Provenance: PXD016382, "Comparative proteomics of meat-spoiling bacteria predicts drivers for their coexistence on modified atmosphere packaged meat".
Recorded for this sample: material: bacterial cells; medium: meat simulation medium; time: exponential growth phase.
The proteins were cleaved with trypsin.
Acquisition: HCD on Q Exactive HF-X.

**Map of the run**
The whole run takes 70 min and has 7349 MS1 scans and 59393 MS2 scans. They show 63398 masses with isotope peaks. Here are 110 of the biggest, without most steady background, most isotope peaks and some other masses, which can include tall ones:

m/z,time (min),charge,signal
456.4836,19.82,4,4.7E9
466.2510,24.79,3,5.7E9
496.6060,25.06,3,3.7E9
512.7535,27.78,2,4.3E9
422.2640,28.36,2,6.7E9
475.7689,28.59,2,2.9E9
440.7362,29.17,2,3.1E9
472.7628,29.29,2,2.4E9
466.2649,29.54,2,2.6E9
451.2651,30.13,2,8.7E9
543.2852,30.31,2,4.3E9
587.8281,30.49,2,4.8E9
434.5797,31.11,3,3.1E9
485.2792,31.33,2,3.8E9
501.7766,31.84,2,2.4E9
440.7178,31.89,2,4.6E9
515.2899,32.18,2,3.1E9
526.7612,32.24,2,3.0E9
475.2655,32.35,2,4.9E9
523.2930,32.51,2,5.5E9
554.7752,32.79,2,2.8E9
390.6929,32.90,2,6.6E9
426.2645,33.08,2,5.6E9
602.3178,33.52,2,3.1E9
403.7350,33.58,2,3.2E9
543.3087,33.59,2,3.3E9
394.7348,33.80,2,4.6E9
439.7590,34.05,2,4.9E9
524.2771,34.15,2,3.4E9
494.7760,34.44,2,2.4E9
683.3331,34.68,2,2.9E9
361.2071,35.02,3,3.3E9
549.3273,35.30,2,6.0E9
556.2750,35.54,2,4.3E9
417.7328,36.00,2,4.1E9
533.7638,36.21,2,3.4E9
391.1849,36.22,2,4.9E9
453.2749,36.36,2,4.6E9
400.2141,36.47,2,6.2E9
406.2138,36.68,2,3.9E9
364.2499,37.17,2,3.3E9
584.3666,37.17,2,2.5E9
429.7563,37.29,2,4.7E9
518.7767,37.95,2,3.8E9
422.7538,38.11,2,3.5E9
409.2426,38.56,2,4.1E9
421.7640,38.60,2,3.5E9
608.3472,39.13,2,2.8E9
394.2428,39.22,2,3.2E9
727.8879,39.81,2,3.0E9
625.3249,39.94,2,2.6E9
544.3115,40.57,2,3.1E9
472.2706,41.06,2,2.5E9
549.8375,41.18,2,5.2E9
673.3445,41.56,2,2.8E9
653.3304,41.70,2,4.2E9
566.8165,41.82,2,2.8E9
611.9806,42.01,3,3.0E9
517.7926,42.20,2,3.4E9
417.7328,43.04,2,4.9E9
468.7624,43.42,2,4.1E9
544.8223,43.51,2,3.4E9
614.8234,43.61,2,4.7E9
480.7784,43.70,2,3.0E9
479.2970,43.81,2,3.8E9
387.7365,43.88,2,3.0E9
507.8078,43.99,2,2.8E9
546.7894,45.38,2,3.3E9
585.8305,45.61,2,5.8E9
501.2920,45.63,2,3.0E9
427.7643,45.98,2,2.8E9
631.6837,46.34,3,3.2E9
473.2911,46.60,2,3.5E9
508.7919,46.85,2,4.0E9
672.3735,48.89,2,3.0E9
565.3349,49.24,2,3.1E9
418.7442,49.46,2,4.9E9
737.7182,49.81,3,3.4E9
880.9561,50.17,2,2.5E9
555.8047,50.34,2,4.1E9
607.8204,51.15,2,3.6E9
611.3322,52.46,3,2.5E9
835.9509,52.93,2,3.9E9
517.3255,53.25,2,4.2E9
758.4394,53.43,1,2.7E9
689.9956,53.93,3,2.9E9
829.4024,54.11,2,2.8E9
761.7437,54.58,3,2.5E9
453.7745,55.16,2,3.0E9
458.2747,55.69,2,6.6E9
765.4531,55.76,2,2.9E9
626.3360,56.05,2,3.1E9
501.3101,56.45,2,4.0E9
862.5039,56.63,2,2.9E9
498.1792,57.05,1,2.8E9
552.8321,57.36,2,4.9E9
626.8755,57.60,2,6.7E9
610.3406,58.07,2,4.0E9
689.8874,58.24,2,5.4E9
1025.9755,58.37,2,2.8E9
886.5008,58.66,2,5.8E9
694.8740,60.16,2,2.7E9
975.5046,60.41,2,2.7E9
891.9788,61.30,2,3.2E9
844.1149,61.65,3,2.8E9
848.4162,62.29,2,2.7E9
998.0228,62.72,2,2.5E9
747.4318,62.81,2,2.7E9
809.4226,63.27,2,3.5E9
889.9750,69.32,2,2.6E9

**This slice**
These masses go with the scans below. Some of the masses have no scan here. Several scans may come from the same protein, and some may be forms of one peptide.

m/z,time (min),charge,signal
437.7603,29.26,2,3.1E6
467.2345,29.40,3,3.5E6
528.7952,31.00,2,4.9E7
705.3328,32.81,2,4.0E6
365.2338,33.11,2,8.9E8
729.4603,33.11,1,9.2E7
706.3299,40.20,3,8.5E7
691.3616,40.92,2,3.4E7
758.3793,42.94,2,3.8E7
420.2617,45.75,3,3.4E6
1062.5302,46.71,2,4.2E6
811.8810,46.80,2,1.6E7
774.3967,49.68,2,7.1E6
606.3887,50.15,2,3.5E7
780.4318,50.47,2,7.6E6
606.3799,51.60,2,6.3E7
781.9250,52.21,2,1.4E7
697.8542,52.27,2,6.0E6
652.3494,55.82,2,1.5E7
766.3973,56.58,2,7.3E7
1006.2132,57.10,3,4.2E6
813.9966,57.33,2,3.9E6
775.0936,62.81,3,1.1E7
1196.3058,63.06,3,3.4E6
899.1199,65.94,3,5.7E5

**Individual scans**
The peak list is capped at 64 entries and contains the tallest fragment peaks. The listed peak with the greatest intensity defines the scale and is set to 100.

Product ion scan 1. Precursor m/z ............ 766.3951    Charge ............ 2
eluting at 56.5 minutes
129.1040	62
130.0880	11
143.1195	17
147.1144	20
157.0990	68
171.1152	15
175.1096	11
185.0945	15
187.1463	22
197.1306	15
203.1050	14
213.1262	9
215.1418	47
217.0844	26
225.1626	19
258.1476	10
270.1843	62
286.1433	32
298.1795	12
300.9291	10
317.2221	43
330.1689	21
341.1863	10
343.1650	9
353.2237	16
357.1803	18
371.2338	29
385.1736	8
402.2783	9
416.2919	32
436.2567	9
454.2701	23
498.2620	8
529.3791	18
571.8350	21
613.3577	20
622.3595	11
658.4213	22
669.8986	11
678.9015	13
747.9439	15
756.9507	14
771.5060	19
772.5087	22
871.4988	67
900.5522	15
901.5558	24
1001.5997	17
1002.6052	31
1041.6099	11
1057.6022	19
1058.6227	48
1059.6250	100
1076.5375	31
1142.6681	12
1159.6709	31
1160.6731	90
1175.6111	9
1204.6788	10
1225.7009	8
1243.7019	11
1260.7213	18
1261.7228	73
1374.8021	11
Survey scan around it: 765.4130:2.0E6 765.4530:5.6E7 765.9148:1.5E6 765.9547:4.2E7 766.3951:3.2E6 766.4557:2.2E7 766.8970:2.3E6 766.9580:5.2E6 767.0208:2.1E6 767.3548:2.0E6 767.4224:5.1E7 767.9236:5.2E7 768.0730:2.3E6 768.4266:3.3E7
Peak labels:
mz,ion
147.1144,y1
402.2783,y4
1076.5375,y10
1175.6111,y11
171.1152,b2
286.1433,b3
357.1803,b4
129.1040,y1-H2O
130.0880,y1-NH3
143.1195,a2
258.1476,a3
Call: GLDAVDEDAMIAALK
Probability: 90%
Also possible: none in contention
Source protein: NAD(P)H-binding protein (C122C_0846, A0A9Q3XVR1)
Further peaks fit a co-eluting peptide: GVLTTGTEIEIVGLK, charge 2, m/z 765.45; its peaks: b2 157.0990, b3 270.1843, y3 317.2221, b4 371.2338, y4 416.2919, y5 529.3791, y6 658.4213, y7 771.5060, y8 900.5522, y9 1001.5997, y10 1058.6227, y11 1159.6709, y12 1260.7213

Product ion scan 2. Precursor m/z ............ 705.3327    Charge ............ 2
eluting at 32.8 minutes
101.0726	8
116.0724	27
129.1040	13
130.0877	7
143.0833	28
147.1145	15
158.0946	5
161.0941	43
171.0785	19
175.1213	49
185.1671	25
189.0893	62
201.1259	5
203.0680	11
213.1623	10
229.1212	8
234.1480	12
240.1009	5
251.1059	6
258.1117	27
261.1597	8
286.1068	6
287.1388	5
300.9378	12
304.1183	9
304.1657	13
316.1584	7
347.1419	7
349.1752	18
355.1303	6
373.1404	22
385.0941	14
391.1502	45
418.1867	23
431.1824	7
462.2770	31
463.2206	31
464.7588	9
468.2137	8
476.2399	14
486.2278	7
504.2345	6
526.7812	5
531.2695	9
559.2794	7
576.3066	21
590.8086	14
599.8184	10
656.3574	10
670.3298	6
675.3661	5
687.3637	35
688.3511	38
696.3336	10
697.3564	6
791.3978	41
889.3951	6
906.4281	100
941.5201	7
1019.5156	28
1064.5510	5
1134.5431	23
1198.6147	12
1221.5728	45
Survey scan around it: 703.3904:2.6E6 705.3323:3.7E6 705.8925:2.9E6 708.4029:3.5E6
Peak labels:
mz,ion
147.1145,y1
349.1752,y3
463.2206,y4
576.3066,y5
791.3978,y7
906.4281,y8
1019.5156,y9
1134.5431,y10
1221.5728,y11
189.0893,b2
391.1502,b4
504.2345,b5
129.1040,y1-H2O
130.0877,y1-NH3
559.2794,y5-NH3
889.3951,y8-NH3
171.0785,b2-H2O
258.1117,b3-H2O
373.1404,b4-H2O
486.2278,b5-H2O
161.0941,a2
476.2399,a5
201.1259,DI-CO internal
203.0680,SD internal
229.1212,DI internal
286.1068,TSD-H2O internal
304.1183,TSD internal
431.1824,SDID internal
101.0726,Imm-Q
Call: STSDIDSQLNSDK
Probability: 99%
Also possible: none in contention
Source protein: PTS sugar transporter subunit IIB (C122C_1300, A0A9Q3XSZ0)

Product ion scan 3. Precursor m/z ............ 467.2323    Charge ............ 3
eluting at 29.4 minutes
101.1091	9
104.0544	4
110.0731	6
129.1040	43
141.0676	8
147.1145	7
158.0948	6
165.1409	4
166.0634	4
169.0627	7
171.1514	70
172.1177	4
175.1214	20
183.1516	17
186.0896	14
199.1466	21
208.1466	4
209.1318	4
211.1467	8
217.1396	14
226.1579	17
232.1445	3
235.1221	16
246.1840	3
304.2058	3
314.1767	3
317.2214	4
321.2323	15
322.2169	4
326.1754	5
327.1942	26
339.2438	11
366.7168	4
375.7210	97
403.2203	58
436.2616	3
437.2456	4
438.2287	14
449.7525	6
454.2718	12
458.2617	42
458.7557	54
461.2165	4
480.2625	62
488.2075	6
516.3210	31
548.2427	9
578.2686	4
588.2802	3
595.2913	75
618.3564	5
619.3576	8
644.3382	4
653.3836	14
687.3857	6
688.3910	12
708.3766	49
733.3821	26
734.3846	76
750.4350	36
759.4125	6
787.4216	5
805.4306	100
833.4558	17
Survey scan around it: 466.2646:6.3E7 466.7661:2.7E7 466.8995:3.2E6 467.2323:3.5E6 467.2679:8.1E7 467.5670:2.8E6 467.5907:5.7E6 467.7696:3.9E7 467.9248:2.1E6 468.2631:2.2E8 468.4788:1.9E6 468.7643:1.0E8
Peak labels: none made
Call: no reliable match

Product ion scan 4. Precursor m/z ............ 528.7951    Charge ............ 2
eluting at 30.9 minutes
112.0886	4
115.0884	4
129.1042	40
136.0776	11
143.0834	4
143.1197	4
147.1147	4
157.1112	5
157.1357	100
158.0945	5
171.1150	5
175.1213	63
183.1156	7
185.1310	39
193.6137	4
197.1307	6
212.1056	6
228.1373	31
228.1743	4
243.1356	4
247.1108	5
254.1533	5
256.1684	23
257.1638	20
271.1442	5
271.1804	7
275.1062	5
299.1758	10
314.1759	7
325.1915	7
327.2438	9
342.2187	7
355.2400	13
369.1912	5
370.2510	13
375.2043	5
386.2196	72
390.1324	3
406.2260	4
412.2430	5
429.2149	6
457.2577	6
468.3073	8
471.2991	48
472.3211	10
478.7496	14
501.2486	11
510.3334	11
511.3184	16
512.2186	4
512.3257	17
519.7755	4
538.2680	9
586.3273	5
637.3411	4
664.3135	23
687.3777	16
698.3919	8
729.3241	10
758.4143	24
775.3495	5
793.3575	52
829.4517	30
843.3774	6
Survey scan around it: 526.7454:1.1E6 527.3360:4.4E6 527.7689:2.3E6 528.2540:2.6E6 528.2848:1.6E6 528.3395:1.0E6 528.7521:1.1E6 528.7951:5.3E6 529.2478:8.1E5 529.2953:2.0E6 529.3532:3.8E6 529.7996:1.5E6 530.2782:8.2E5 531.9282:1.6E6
Peak labels:
mz,ion
147.1147,y1
471.2991,y4
586.3273,y5
687.3777,y6
758.4143,y7
829.4517,y8
228.1373,b3
299.1758,b4
129.1042,y1-H2O
406.2260,y8-H2O(2+)
271.1804,a4
Call: AGVAATDPNIK
Probability: 99%
Also possible: none in contention
Source protein: BMP family ABC transporter substrate-binding protein (C122C_0940, A0A9Q3SVX7)

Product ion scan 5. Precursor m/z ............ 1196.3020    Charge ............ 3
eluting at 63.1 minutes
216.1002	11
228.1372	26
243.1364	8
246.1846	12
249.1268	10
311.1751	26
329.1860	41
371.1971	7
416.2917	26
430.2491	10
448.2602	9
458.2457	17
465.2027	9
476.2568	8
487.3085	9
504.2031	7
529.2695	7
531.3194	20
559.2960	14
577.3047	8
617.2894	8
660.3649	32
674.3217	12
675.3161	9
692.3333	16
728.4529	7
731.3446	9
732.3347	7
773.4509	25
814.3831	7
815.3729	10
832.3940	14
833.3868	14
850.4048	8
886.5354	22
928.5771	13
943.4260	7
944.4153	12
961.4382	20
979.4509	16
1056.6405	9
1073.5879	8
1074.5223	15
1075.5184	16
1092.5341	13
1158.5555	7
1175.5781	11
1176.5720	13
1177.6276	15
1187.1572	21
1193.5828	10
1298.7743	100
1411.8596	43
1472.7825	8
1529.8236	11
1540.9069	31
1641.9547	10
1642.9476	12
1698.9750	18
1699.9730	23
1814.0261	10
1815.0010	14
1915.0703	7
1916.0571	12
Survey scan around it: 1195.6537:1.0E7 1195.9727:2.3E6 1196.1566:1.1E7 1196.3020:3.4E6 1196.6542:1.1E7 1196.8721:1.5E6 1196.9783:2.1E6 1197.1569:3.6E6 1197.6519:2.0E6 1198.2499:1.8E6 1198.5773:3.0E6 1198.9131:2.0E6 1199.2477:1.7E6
Peak labels:
mz,ion
487.3085,y4
728.4529,y6
928.5771,y8
1056.6405,y9
1177.6276,y20(2+)
1529.8236,y26(2+)
243.1364,b2
371.1971,b3
529.2695,b5
Call: IEQSALDYTIVRPNELIDDN[Deamidated]VMQSLQIQIAR
Probability: 30%
Also possible: IEQSALDYTIVRPN[Deamidated]ELIDDNVMQSLQIQIAR, 25%
Source protein: NAD(P)H-binding protein (C122C_0846, A0A9Q3XVR1), if the peptide is right

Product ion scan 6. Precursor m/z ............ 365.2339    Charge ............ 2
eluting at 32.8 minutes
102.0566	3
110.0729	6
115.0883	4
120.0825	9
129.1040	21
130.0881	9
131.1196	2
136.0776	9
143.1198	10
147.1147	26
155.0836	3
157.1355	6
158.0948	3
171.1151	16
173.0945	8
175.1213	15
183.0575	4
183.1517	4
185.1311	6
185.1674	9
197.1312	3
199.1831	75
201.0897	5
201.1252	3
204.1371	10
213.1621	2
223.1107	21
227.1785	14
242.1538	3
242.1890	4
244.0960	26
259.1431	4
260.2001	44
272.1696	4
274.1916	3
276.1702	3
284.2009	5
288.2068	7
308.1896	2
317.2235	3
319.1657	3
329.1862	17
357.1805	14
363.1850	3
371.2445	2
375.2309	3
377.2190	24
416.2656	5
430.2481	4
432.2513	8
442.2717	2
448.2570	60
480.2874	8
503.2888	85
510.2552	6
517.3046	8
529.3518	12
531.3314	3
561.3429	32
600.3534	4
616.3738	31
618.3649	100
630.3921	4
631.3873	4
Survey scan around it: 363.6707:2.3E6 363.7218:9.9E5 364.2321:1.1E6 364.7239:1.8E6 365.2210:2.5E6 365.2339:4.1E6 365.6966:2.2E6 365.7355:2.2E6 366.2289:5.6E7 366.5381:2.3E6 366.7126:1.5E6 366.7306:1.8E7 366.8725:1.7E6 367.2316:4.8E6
Peak labels:
mz,ion
147.1147,y1
260.2001,y2
375.2309,y3
432.2513,y4
503.2888,y5
616.3738,y6
227.1785,b2
129.1040,y1-H2O
130.0881,y1-NH3
242.1890,y2-H2O
199.1831,a2
242.1538,IAG internal
244.0960,AGD internal
357.1805,IAGD internal
Call: IIAGDIK
Probability: 99%
Also possible: none in contention
Source protein: BMP family ABC transporter substrate-binding protein (C122C_0940, A0A9Q3SVX7)

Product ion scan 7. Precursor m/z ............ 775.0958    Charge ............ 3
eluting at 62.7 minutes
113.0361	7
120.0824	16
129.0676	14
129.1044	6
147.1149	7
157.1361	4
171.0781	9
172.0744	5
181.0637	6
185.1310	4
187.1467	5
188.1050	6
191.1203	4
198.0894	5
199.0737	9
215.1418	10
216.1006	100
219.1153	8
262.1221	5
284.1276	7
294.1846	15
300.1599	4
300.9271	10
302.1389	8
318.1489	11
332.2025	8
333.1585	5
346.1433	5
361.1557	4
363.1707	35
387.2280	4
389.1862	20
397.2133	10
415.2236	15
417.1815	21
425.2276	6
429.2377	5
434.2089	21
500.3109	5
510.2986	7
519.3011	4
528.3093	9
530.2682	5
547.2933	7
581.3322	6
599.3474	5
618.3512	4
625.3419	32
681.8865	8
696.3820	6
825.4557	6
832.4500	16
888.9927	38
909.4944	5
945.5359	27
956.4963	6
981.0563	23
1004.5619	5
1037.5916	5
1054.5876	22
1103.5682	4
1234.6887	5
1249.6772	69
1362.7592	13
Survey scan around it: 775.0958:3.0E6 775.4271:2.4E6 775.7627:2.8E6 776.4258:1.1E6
Peak labels:
mz,ion
147.1149,y1
294.1846,y2
425.2276,y3
625.3419,y5
696.3820,y6
909.4944,y8
1037.5916,y9
519.3011,y9(2+)
1249.6772,y11
1362.7592,y12
681.8865,y12(2+)
832.4500,y15(2+)
888.9927,y16(2+)
945.5359,y17(2+)
981.0563,y18(2+)
1054.5876,y19(2+)
216.1006,b2
363.1707,b3
434.2089,b4
547.2933,b5
129.1044,y1-H2O
510.2986,y9-H2O(2+)
198.0894,b2-H2O
199.0737,b2-NH3
346.1433,b3-NH3
417.1815,b4-NH3
530.2682,b5-NH3
188.1050,a2
157.1361,AI-CO internal
185.1310,AI internal
191.1203,FA-CO internal
219.1153,FA internal
262.1221,NF internal
284.1276,DSV-H2O internal
302.1389,DSV internal
332.2025,FAI internal
333.1585,NFA internal
415.2236,IDSV internal
429.2377,IIDS internal
120.0824,Imm-F
Call: TNFAIIDSVIPDKNVASLMFK
Probability: 99%
Also possible: none in contention
Source protein: BMP family ABC transporter substrate-binding protein (C122C_0940, A0A9Q3SVX7)

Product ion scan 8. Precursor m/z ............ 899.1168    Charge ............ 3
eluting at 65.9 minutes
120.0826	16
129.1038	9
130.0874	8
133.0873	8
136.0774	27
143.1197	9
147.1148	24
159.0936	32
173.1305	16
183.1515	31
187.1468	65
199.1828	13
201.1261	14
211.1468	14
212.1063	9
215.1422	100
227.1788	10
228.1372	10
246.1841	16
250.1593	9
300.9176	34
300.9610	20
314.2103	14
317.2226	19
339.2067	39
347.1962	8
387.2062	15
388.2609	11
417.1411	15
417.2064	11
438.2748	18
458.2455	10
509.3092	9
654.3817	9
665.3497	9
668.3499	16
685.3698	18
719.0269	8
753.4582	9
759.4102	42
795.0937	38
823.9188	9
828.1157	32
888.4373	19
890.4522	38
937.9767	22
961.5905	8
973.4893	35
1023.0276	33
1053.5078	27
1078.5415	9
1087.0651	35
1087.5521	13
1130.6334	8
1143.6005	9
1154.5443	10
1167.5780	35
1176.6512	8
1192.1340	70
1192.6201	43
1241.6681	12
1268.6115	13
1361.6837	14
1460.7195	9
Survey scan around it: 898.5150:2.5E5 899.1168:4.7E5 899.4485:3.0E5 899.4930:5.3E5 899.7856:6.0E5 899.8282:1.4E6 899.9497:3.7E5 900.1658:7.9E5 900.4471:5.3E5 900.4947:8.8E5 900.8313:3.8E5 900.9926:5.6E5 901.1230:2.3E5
Peak labels:
mz,ion
147.1148,y1
246.1841,y2
317.2226,y3
388.2609,y4
759.4102,y8
890.4522,y9
1053.5078,y10
1268.6115,y12
201.1261,b2
387.2062,b3
458.2455,b4
685.3698,b6
129.1038,y1-H2O
130.0874,y1-NH3
668.3499,b6-NH3
173.1305,a2
136.0774,Imm-Y
159.0936,Imm-W
Call: SLWANILGTIDNENTYMGDQAAAVK
Probability: 99%
Also possible: none in contention
Source protein: a variant or close relative of NAD(P)H-binding protein (C122C_0846, A0A9Q3XVR1)

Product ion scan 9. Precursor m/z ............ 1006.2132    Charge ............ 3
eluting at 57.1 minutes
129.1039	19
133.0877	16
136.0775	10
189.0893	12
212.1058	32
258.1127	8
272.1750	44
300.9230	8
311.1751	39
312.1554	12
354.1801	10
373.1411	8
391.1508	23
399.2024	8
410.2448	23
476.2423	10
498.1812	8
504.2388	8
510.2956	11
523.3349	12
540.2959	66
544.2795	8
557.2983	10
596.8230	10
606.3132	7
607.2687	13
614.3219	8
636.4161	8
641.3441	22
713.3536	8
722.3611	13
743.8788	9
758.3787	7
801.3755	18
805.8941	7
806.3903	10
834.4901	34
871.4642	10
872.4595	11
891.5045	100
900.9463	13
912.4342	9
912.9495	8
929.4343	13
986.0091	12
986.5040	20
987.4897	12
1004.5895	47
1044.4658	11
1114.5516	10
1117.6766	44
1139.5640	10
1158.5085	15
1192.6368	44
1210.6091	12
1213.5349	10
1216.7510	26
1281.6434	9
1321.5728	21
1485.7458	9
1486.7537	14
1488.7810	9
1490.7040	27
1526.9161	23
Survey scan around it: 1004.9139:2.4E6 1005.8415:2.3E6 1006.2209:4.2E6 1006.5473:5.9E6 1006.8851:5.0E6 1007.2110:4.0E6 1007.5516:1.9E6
Compared with scan 2, the neutral mass is about 1606.97 Da heavier. Recurring here: that scan's b2, b4 and b5.
Peak labels:
mz,ion
510.2956,y4
834.4901,y7
891.5045,y8
1004.5895,y9
1117.6766,y10
1216.7510,y11
1526.9161,y14
189.0893,b2
391.1508,b4
504.2388,b5
1490.7040,b14
900.9463,b17(2+)
129.1039,y1-H2O
258.1127,b3-H2O
373.1411,b4-H2O
929.4343,b9-H2O
1044.4658,b10-NH3
476.2423,a5
311.1751,VPN internal
410.2448,VPNV internal
636.4161,PNVVLL internal
136.0775,Imm-Y
Call: STSDIDSQLNSDKVPNVVLLGPQVSYLK
Probability: 90%
Also possible: none in contention
Source protein: PTS sugar transporter subunit IIB (C122C_1300, A0A9Q3XSZ0)

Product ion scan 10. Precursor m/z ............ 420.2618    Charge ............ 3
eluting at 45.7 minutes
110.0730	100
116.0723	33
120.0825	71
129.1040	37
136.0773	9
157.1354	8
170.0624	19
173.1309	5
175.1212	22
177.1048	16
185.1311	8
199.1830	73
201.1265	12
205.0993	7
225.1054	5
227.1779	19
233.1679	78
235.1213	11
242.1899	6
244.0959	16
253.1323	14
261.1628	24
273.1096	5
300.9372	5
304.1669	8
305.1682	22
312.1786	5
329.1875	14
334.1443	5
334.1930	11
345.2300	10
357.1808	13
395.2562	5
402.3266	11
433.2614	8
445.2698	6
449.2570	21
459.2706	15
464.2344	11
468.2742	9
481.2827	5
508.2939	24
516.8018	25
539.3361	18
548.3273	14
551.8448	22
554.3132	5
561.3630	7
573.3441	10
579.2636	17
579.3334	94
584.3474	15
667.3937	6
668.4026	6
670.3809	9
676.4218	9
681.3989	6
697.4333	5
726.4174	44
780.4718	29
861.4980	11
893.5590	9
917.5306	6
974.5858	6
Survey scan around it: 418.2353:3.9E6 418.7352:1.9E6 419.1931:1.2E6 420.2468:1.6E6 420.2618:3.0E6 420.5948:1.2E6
Peak labels:
mz,ion
116.0723,y1
253.1323,y2
449.2570,y4
548.3273,y5
676.4218,y6
395.2562,y7(2+)
481.2827,y9(2+)
516.8018,y10(2+)
573.3441,y11(2+)
227.1779,b2
235.1213,y2-H2O
334.1930,y3-H2O
199.1830,a2
244.0959,AGD internal
357.1808,IAGD internal
433.2614,VPVH internal
110.0730,Imm-H
Call: IIAGDIKVPVHP
Probability: 99%
Also possible: none in contention
Source protein: BMP family ABC transporter substrate-binding protein (C122C_0940, A0A9Q3SVX7)

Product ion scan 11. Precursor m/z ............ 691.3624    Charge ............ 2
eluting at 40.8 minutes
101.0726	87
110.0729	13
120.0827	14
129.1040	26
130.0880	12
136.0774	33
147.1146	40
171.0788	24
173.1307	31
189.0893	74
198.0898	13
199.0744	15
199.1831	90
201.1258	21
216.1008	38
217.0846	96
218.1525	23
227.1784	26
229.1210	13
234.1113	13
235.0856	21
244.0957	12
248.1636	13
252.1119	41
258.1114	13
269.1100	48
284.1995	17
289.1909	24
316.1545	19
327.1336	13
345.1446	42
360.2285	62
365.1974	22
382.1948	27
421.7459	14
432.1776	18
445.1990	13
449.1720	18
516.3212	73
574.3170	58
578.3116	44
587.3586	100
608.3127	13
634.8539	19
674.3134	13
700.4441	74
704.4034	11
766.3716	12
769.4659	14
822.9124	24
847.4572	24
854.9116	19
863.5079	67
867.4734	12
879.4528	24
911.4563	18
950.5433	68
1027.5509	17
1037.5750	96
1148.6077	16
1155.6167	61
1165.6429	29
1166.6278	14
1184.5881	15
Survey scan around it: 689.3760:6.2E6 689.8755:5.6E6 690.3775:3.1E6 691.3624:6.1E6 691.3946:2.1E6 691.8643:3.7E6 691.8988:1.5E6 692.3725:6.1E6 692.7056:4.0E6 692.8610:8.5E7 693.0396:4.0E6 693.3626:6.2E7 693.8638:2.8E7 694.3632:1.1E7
Peak labels:
mz,ion
147.1146,y1
218.1525,y2
289.1909,y3
360.2285,y4
516.3212,y6
587.3586,y7
700.4441,y8
863.5079,y9
950.5433,y10
1037.5750,y11
1165.6429,y12
217.0846,b2
345.1446,b3
432.1776,b4
129.1040,y1-H2O
130.0880,y1-NH3
201.1258,y2-NH3
1148.6077,y12-NH3
574.3170,y12-H2O(2+)
199.0744,b2-H2O
327.1336,b3-H2O
189.0893,a2
198.0898,QS-H2O internal
216.1008,QS internal
258.1114,EQ internal
101.0726,Imm-Q
136.0774,Imm-Y
Call: SEQSSYLAGVAAAK
Probability: 99%
Also possible: none in contention
Source protein: BMP family ABC transporter substrate-binding protein (C122C_0940, A0A9Q3SVX7)

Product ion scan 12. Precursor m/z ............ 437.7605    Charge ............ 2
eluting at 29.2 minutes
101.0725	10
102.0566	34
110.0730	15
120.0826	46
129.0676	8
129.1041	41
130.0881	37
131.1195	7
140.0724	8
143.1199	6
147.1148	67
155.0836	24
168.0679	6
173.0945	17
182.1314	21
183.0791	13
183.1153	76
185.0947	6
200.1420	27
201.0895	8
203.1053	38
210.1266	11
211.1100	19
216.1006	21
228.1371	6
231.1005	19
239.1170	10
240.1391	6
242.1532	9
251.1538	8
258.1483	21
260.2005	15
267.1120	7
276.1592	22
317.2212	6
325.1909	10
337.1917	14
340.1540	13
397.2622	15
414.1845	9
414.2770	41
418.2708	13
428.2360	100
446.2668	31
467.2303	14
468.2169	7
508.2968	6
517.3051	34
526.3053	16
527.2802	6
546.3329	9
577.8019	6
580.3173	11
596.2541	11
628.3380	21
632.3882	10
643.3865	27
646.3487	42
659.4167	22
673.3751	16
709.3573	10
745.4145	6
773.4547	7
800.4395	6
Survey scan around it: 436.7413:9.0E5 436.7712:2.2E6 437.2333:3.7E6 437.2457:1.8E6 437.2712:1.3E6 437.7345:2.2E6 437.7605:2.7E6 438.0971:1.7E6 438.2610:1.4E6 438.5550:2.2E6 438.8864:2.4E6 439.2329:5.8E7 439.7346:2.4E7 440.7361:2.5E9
Peak labels:
mz,ion
147.1148,y1
317.2212,y3
418.2708,y4
546.3329,y5
659.4167,y6
773.4547,y7
216.1006,b2
129.1041,y1-H2O
130.0881,y1-NH3
101.0725,Imm-Q
Call: TNLQTAVK
Probability: 90%
Also possible: none in contention
Source protein: BMP family ABC transporter substrate-binding protein (C122C_0940, A0A9Q3SVX7)

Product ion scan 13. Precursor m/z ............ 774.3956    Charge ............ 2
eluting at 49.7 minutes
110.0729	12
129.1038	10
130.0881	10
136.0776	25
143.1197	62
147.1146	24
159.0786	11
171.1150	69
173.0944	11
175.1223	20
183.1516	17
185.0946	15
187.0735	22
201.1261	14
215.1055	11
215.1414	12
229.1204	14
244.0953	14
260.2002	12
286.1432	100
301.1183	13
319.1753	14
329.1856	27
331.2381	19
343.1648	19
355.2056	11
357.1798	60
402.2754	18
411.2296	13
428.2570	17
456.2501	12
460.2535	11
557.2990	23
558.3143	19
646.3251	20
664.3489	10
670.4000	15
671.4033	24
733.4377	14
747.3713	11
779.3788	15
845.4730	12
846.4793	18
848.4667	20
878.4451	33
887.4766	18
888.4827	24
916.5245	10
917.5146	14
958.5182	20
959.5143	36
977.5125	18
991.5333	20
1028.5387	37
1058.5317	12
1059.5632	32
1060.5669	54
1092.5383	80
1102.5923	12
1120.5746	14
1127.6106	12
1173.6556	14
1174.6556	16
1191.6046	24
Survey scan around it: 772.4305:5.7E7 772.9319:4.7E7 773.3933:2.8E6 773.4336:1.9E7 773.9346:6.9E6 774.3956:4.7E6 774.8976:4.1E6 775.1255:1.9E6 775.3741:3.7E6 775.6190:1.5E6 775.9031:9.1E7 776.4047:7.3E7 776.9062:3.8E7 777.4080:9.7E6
Compared with scan 1, the neutral mass is about 16.00 Da heavier. Recurring here: scan 1's b2, b3, b4, y1 and y4. Shifted by that mass: scan 1's y10 to 1092.5383, y11 to 1191.6046.
Peak labels:
mz,ion
147.1146,y1
260.2002,y2
331.2381,y3
402.2754,y4
733.4377,y7
848.4667,y8
977.5125,y9
1092.5383,y10
1191.6046,y11
171.1150,b2
286.1432,b3
357.1798,b4
456.2501,b5
129.1038,y1-H2O
130.0881,y1-NH3
1028.5387,y10-CH4SO
1127.6106,y11-CH4SO
143.1197,a2
329.1856,a4
428.2570,a5
Call: GLDAVDEDAM[Oxidation]IAALK
Probability: 99%
Also possible: none in contention
Source protein: NAD(P)H-binding protein (C122C_0846, A0A9Q3XVR1)

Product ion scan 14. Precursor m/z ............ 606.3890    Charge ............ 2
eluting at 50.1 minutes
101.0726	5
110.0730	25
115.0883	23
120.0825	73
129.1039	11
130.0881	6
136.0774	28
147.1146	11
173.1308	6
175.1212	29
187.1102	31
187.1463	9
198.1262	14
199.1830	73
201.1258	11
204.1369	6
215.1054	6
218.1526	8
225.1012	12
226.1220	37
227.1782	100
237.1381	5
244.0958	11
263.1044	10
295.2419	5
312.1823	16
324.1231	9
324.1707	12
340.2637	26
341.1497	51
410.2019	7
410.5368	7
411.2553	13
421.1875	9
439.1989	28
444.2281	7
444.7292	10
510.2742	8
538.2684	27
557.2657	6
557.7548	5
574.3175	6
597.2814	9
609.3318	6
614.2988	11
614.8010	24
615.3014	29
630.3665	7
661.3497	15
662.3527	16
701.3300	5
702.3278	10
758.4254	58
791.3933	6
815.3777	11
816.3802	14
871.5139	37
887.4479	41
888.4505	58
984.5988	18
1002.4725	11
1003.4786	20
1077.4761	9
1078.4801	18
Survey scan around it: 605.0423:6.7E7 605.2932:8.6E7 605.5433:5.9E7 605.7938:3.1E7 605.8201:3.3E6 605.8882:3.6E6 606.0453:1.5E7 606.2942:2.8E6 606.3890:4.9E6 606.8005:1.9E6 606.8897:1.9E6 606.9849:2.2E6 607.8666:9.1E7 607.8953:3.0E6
Peak labels:
mz,ion
147.1146,y1
218.1526,y2
630.3665,y6
758.4254,y8
871.5139,y9
984.5988,y10
227.1782,b2
340.2637,b3
129.1039,y1-H2O
130.0881,y1-NH3
201.1258,y2-NH3
199.1830,a2
101.0726,Imm-Q
Call: LLILGANGQIAK isolated at M+1
Probability: 99%
Also possible: none in contention
Source protein: NAD(P)H-binding protein (C122C_0846, A0A9Q3XVR1)

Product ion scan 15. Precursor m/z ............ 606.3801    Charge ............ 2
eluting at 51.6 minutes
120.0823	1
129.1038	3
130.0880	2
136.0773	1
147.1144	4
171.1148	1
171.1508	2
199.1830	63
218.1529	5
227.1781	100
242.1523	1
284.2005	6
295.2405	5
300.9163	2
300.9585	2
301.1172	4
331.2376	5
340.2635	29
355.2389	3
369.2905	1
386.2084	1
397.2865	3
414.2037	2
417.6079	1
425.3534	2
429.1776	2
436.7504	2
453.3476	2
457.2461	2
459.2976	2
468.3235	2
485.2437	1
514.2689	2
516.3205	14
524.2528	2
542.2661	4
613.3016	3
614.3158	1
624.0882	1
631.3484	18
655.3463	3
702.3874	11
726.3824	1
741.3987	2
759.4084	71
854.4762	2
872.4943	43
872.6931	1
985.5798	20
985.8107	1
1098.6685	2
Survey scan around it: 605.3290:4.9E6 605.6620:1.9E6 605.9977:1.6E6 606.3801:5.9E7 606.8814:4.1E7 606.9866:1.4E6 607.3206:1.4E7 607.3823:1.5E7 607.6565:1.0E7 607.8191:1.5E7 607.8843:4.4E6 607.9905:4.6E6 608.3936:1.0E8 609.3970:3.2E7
Peak labels:
mz,ion
147.1144,y1
218.1529,y2
331.2376,y3
459.2976,y4
516.3205,y5
631.3484,y6
702.3874,y7
759.4084,y8
872.4943,y9
436.7504,y9(2+)
985.5798,y10
1098.6685,y11
227.1781,b2
340.2635,b3
453.3476,b4
129.1038,y1-H2O
130.0880,y1-NH3
614.3158,y6-NH3
199.1830,a2
425.3534,a4
171.1148,LG internal
242.1523,QI internal
284.2005,ILG internal
301.1172,N[Deamidated]GQ internal
355.2389,ILGA internal
397.2865,LILG internal
414.2037,N[Deamidated]GQI internal
Call: LLILGAN[Deamidated]GQIAK
Probability: 99%
Also possible: none in contention
Source protein: NAD(P)H-binding protein (C122C_0846, A0A9Q3XVR1)

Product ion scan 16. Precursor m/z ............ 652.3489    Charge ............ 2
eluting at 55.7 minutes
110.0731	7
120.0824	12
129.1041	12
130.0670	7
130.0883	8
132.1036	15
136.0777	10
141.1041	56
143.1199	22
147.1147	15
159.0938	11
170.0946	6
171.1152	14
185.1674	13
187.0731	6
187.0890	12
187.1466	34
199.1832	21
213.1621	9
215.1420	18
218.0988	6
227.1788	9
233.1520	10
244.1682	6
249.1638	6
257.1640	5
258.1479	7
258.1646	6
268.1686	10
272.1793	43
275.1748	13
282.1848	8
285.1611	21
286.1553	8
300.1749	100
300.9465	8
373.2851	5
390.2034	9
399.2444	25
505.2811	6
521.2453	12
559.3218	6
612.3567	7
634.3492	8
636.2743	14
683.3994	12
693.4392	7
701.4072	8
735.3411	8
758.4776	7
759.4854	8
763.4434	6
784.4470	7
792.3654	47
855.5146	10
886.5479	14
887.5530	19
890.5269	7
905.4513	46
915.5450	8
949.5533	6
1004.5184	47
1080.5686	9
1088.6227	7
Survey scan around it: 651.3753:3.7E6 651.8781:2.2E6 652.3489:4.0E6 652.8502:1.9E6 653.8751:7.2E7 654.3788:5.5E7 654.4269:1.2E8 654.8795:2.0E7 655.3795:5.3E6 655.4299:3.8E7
Peak labels:
mz,ion
147.1147,y1
275.1748,y2
390.2034,y3
521.2453,y4
636.2743,y5
735.3411,y6
792.3654,y7
905.4513,y8
1004.5184,y9
300.1749,b2
399.2444,b3
129.1041,y1-H2O
130.0883,y1-NH3
257.1640,y2-H2O
258.1479,y2-NH3
272.1793,a2
143.1199,IG-CO internal
171.1152,IG internal
185.1674,VI-CO internal
213.1621,VI internal
159.0938,Imm-W
Call: IWVIGVDMDQK
Probability: 99%
Also possible: none in contention
Source protein: BMP family ABC transporter substrate-binding protein (C122C_0940, A0A9Q3SVX7)

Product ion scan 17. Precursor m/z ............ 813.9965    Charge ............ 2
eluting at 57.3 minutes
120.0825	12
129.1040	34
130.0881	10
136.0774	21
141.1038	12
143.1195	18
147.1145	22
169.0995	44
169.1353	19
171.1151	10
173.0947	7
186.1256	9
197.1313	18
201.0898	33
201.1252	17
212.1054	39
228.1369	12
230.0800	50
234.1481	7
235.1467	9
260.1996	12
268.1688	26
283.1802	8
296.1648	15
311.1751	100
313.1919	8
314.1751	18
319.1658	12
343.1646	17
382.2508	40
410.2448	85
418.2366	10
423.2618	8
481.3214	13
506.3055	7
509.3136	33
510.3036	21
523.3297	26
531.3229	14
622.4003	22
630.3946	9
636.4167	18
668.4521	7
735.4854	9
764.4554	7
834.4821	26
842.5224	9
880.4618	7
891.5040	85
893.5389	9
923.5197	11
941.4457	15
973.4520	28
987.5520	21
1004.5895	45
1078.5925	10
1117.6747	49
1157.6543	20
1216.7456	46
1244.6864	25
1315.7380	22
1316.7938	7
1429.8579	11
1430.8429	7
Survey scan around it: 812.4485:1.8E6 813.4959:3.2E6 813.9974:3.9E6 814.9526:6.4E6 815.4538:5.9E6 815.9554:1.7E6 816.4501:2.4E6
Peak labels:
mz,ion
147.1145,y1
260.1996,y2
423.2618,y3
510.3036,y4
834.4821,y7
891.5040,y8
1004.5895,y9
1117.6747,y10
1216.7456,y11
1429.8579,y13
197.1313,b2
311.1751,b3
410.2448,b4
509.3136,b5
622.4003,b6
735.4854,b7
129.1040,y1-H2O
130.0881,y1-NH3
169.1353,a2
283.1802,a3
382.2508,a4
481.3214,a5
143.1195,LG-CO internal
171.1151,LG internal
212.1054,PN internal
228.1369,QV internal
268.1688,LGP internal
313.1919,NVV internal
523.3297,PNVVL internal
636.4167,PNVVLL internal
136.0774,Imm-Y
Call: VPNVVLLGPQVSYLK isolated at M+1
Probability: 99%
Also possible: none in contention
Source protein: PTS sugar transporter subunit IIB (C122C_1300, A0A9Q3XSZ0)

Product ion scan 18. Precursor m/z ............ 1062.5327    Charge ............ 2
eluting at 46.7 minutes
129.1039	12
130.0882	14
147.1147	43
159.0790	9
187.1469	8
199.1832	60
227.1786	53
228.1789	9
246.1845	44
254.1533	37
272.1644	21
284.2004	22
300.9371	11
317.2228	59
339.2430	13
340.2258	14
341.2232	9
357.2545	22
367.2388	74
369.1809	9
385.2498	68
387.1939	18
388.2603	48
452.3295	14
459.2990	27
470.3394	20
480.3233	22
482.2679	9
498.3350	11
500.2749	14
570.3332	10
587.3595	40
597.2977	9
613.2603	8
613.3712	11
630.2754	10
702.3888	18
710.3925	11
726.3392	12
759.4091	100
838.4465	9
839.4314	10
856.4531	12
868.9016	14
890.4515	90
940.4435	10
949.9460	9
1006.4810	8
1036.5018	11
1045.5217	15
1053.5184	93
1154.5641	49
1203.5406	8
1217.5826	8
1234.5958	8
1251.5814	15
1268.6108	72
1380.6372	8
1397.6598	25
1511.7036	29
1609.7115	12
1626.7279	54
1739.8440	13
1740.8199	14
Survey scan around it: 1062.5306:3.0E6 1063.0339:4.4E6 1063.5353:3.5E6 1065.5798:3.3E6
Relative to scan 8, the neutral mass is about 571.28 Da lighter. The peaks in common include scan 8's y1, y2, y3, y4, y8, y9, y10 and y12.
Peak labels:
mz,ion
147.1147,y1
246.1845,y2
317.2228,y3
388.2603,y4
459.2990,y5
587.3595,y6
702.3888,y7
759.4091,y8
890.4515,y9
1053.5184,y10
1154.5641,y11
1268.6108,y12
1397.6598,y13
1511.7036,y14
1626.7279,y15
227.1786,b2
284.2004,b3
385.2498,b4
498.3350,b5
856.4531,b8
129.1039,y1-H2O
130.0882,y1-NH3
570.3332,y6-NH3
1251.5814,y12-NH3
1380.6372,y13-NH3
1609.7115,y15-NH3
940.4435,y18-H2O(2+)
367.2388,b4-H2O
480.3233,b5-H2O
838.4465,b8-H2O
839.4314,b8-NH3
1217.5826,b11-NH3
199.1832,a2
357.2545,a4
470.3394,a5
159.0790,GT internal
254.1533,LGT-H2O internal
272.1644,LGT internal
387.1939,GTID internal
Call: ILGTIDNENTYMGDQAAAVK
Probability: 99%
Also possible: none in contention
Source protein: NAD(P)H-binding protein (C122C_0846, A0A9Q3XVR1)

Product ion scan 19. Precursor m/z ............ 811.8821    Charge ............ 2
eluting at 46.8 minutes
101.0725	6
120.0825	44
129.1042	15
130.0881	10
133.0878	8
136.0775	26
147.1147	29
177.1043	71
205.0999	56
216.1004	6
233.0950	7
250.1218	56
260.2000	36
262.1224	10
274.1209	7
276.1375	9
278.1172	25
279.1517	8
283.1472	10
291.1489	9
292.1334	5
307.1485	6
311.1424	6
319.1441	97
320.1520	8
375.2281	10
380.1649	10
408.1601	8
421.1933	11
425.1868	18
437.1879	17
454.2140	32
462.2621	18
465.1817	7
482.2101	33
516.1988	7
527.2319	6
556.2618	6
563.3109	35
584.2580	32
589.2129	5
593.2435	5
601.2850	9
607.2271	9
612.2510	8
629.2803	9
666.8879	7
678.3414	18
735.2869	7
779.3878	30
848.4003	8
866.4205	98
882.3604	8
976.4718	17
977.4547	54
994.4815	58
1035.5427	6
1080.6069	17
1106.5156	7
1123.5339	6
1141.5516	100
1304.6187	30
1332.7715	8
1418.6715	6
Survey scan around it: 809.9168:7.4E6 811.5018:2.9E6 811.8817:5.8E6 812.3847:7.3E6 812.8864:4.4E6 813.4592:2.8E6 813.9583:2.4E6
Peak labels:
mz,ion
147.1147,y1
260.2000,y2
375.2281,y3
462.2621,y4
563.3109,y5
678.3414,y6
779.3878,y7
866.4205,y8
994.4815,y9
1141.5516,y10
1304.6187,y11
1418.6715,y12
205.0999,b2
319.1441,b3
482.2101,b4
629.2803,b5
129.1042,y1-H2O
130.0881,y1-NH3
976.4718,y9-H2O
977.4547,y9-NH3
1123.5339,y10-H2O
465.1817,b4-NH3
612.2510,b5-NH3
177.1043,a2
291.1489,a3
454.2140,a4
601.2850,a5
216.1004,QS internal
250.1218,NY-CO internal
262.1224,FN internal
276.1375,FQ internal
278.1172,NY internal
283.1472,YF-CO internal
311.1424,YF internal
425.1868,FNY internal
101.0725,Imm-Q
120.0825,Imm-F
136.0775,Imm-Y
Call: GFNYFQSTDTSDIK
Probability: 99%
Also possible: none in contention
Source protein: BMP family ABC transporter substrate-binding protein (C122C_0940, A0A9Q3SVX7)

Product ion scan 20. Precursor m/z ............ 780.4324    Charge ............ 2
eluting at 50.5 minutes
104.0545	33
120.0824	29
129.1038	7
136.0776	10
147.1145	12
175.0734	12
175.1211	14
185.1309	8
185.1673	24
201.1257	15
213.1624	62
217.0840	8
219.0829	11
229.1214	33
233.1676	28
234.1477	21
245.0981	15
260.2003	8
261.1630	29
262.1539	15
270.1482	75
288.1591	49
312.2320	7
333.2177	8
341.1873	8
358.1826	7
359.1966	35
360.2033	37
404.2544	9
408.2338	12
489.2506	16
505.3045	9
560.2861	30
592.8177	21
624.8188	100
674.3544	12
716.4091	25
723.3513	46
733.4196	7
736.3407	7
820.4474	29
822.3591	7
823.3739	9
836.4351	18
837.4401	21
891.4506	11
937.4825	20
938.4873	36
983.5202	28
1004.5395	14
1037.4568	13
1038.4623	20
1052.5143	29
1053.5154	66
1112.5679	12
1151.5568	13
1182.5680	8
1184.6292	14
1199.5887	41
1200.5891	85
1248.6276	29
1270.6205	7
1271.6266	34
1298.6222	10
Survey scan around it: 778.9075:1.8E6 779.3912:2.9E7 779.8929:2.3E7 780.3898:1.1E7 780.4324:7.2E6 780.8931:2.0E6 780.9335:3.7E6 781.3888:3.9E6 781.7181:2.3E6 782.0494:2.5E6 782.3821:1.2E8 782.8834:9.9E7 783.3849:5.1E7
Peak labels:
mz,ion
147.1145,y1
260.2003,y2
891.4506,y8
1004.5395,y9
1248.6276,y11
624.8188,y11(2+)
674.3544,y12(2+)
213.1624,b2
312.2320,b3
129.1038,y1-H2O
1184.6292,y11-CH4SO
592.8177,y11-CH4SO(2+)
185.1673,a2
358.1826,PM[Oxidation]L internal
104.0545,Imm-M
Call: LVVPM[Oxidation]LANTDTEIK
Probability: 99%
Also possible: none in contention
Source protein: NAD(P)H-binding protein (C122C_0846, A0A9Q3XVR1)
Further peaks fit a co-eluting peptide: SSLAFDTLYAEGQR, charge 2, m/z 779.39; its peaks: b2 175.0734, y1 175.1211, b3 288.1591, b4 359.1966, y3 360.2033, y4 489.2506, y5 560.2861, y6 723.3513, y7 836.4351, y8 937.4825, y9 1052.5143, y10 1199.5887, y11 1270.6205

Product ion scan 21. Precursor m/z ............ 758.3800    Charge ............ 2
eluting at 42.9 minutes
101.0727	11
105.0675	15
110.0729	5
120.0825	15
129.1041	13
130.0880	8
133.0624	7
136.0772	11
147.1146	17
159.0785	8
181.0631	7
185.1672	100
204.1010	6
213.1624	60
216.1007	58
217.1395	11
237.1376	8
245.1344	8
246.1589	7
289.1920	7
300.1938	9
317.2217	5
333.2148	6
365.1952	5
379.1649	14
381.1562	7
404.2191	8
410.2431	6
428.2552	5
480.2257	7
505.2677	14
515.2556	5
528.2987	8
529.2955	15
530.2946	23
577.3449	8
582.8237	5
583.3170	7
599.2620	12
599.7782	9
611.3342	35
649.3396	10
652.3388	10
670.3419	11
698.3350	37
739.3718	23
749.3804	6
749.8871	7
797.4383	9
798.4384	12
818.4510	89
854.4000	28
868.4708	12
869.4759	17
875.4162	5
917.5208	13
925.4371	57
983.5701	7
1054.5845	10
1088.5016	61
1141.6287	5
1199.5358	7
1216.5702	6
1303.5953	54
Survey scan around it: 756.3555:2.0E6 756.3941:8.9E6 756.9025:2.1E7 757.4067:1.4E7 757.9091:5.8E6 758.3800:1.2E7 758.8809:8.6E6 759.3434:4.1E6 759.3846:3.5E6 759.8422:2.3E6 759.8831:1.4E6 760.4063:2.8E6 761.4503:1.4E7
Peak labels:
mz,ion
147.1146,y1
289.1920,y3
404.2191,y4
505.2677,y5
652.3388,y6
739.3718,y7
854.4000,y8
925.4371,y9
1088.5016,y10
1216.5702,y11
1303.5953,y12
213.1624,b2
300.1938,b3
428.2552,b4
129.1041,y1-H2O
130.0880,y1-NH3
1199.5358,y11-NH3
599.7782,y11-H2O(2+)
410.2431,b4-H2O
185.1672,a2
749.3804,precursor-H2O(2+)
216.1007,SQ internal
379.1649,SQY internal
101.0727,Imm-Q
120.0825,Imm-F
136.0772,Imm-Y
749.8871,precursor-H2O(2+) M+1
Call: IVSQYADSFTDAAK
Probability: 99%
Also possible: none in contention
Source protein: BMP family ABC transporter substrate-binding protein (C122C_0940, A0A9Q3SVX7)

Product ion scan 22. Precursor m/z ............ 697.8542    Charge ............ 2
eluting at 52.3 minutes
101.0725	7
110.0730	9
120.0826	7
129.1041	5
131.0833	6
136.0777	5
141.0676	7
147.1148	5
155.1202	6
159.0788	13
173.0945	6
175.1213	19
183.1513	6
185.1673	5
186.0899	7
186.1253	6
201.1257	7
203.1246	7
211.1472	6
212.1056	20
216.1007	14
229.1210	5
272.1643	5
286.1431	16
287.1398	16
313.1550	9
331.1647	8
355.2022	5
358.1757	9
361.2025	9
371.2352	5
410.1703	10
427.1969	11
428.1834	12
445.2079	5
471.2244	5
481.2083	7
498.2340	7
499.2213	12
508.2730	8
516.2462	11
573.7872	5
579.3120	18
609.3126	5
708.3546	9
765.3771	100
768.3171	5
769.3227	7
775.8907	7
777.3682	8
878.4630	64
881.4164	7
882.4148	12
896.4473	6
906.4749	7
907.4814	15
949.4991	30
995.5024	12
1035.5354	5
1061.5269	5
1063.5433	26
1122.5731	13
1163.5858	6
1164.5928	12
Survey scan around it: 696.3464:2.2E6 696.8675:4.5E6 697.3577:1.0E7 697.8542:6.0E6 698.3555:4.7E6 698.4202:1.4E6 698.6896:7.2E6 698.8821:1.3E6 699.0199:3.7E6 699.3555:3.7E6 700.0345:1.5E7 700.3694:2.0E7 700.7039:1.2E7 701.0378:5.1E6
Peak labels: none made
Call: not identified

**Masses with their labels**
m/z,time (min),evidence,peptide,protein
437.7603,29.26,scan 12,TNLQTAVK,BMP family ABC transporter substrate-binding protein (A0A9Q3SVX7)
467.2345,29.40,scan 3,unassigned,-
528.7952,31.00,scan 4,AGVAATDPNIK,BMP family ABC transporter substrate-binding protein (A0A9Q3SVX7)
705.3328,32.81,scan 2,STSDIDSQLNSDK,PTS sugar transporter subunit IIB (A0A9Q3XSZ0)
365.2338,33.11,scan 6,IIAGDIK,BMP family ABC transporter substrate-binding protein (A0A9Q3SVX7)
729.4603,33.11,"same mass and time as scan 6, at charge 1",IIAGDIK,BMP family ABC transporter substrate-binding protein (A0A9Q3SVX7)
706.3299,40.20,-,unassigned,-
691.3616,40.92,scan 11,SEQSSYLAGVAAAK,BMP family ABC transporter substrate-binding protein (A0A9Q3SVX7)
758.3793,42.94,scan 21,IVSQYADSFTDAAK,BMP family ABC transporter substrate-binding protein (A0A9Q3SVX7)
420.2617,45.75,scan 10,IIAGDIKVPVHP,BMP family ABC transporter substrate-binding protein (A0A9Q3SVX7)
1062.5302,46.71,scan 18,ILGTIDNENTYMGDQAAAVK,NAD(P)H-binding protein (A0A9Q3XVR1)
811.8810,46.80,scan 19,GFNYFQSTDTSDIK,BMP family ABC transporter substrate-binding protein (A0A9Q3SVX7)
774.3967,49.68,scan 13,GLDAVDEDAM[Oxidation]IAALK,NAD(P)H-binding protein (A0A9Q3XVR1)
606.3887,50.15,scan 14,LLILGANGQIAK isolated at M+1,NAD(P)H-binding protein (A0A9Q3XVR1)
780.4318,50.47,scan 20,LVVPM[Oxidation]LANTDTEIK,NAD(P)H-binding protein (A0A9Q3XVR1)
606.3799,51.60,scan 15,LLILGAN[Deamidated]GQIAK,NAD(P)H-binding protein (A0A9Q3XVR1)
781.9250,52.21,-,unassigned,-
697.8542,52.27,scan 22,unassigned,-
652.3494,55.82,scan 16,IWVIGVDMDQK,BMP family ABC transporter substrate-binding protein (A0A9Q3SVX7)
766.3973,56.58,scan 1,GLDAVDEDAMIAALK,NAD(P)H-binding protein (A0A9Q3XVR1)
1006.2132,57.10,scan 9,STSDIDSQLNSDKVPNVVLLGPQVSYLK,PTS sugar transporter subunit IIB (A0A9Q3XSZ0)
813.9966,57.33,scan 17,VPNVVLLGPQVSYLK isolated at M+1,PTS sugar transporter subunit IIB (A0A9Q3XSZ0)
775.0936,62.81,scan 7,TNFAIIDSVIPDKNVASLMFK,BMP family ABC transporter substrate-binding protein (A0A9Q3SVX7)
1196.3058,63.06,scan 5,IEQSALDYTIVRPNELIDDN[Deamidated]VMQSLQIQIAR (only a guess),"NAD(P)H-binding protein (A0A9Q3XVR1), if the peptide is right"
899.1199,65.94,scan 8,SLWANILGTIDNENTYMGDQAAAVK,a variant or close relative of NAD(P)H-binding protein (A0A9Q3XVR1)

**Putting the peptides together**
- Scans 1, 8, 13, 14, 15, 18 and 20: 5 peptides of NAD(P)H-binding protein (C122C_0846, A0A9Q3XVR1) or of its close relatives. Scan 5 may belong here too.
- Scans 2, 9 and 17: 3 peptides of PTS sugar transporter subunit IIB (C122C_1300, A0A9Q3XSZ0). These scans cover residues 34-61 of its 102 residues.
- Scans 4, 6, 7, 10, 11, 12, 16, 19 and 21: 9 peptides of BMP family ABC transporter substrate-binding protein (C122C_0940, A0A9Q3SVX7). These scans cover residues 77-98, 125-159, 186-210, 256-266 and 343-354 of its 354 residues.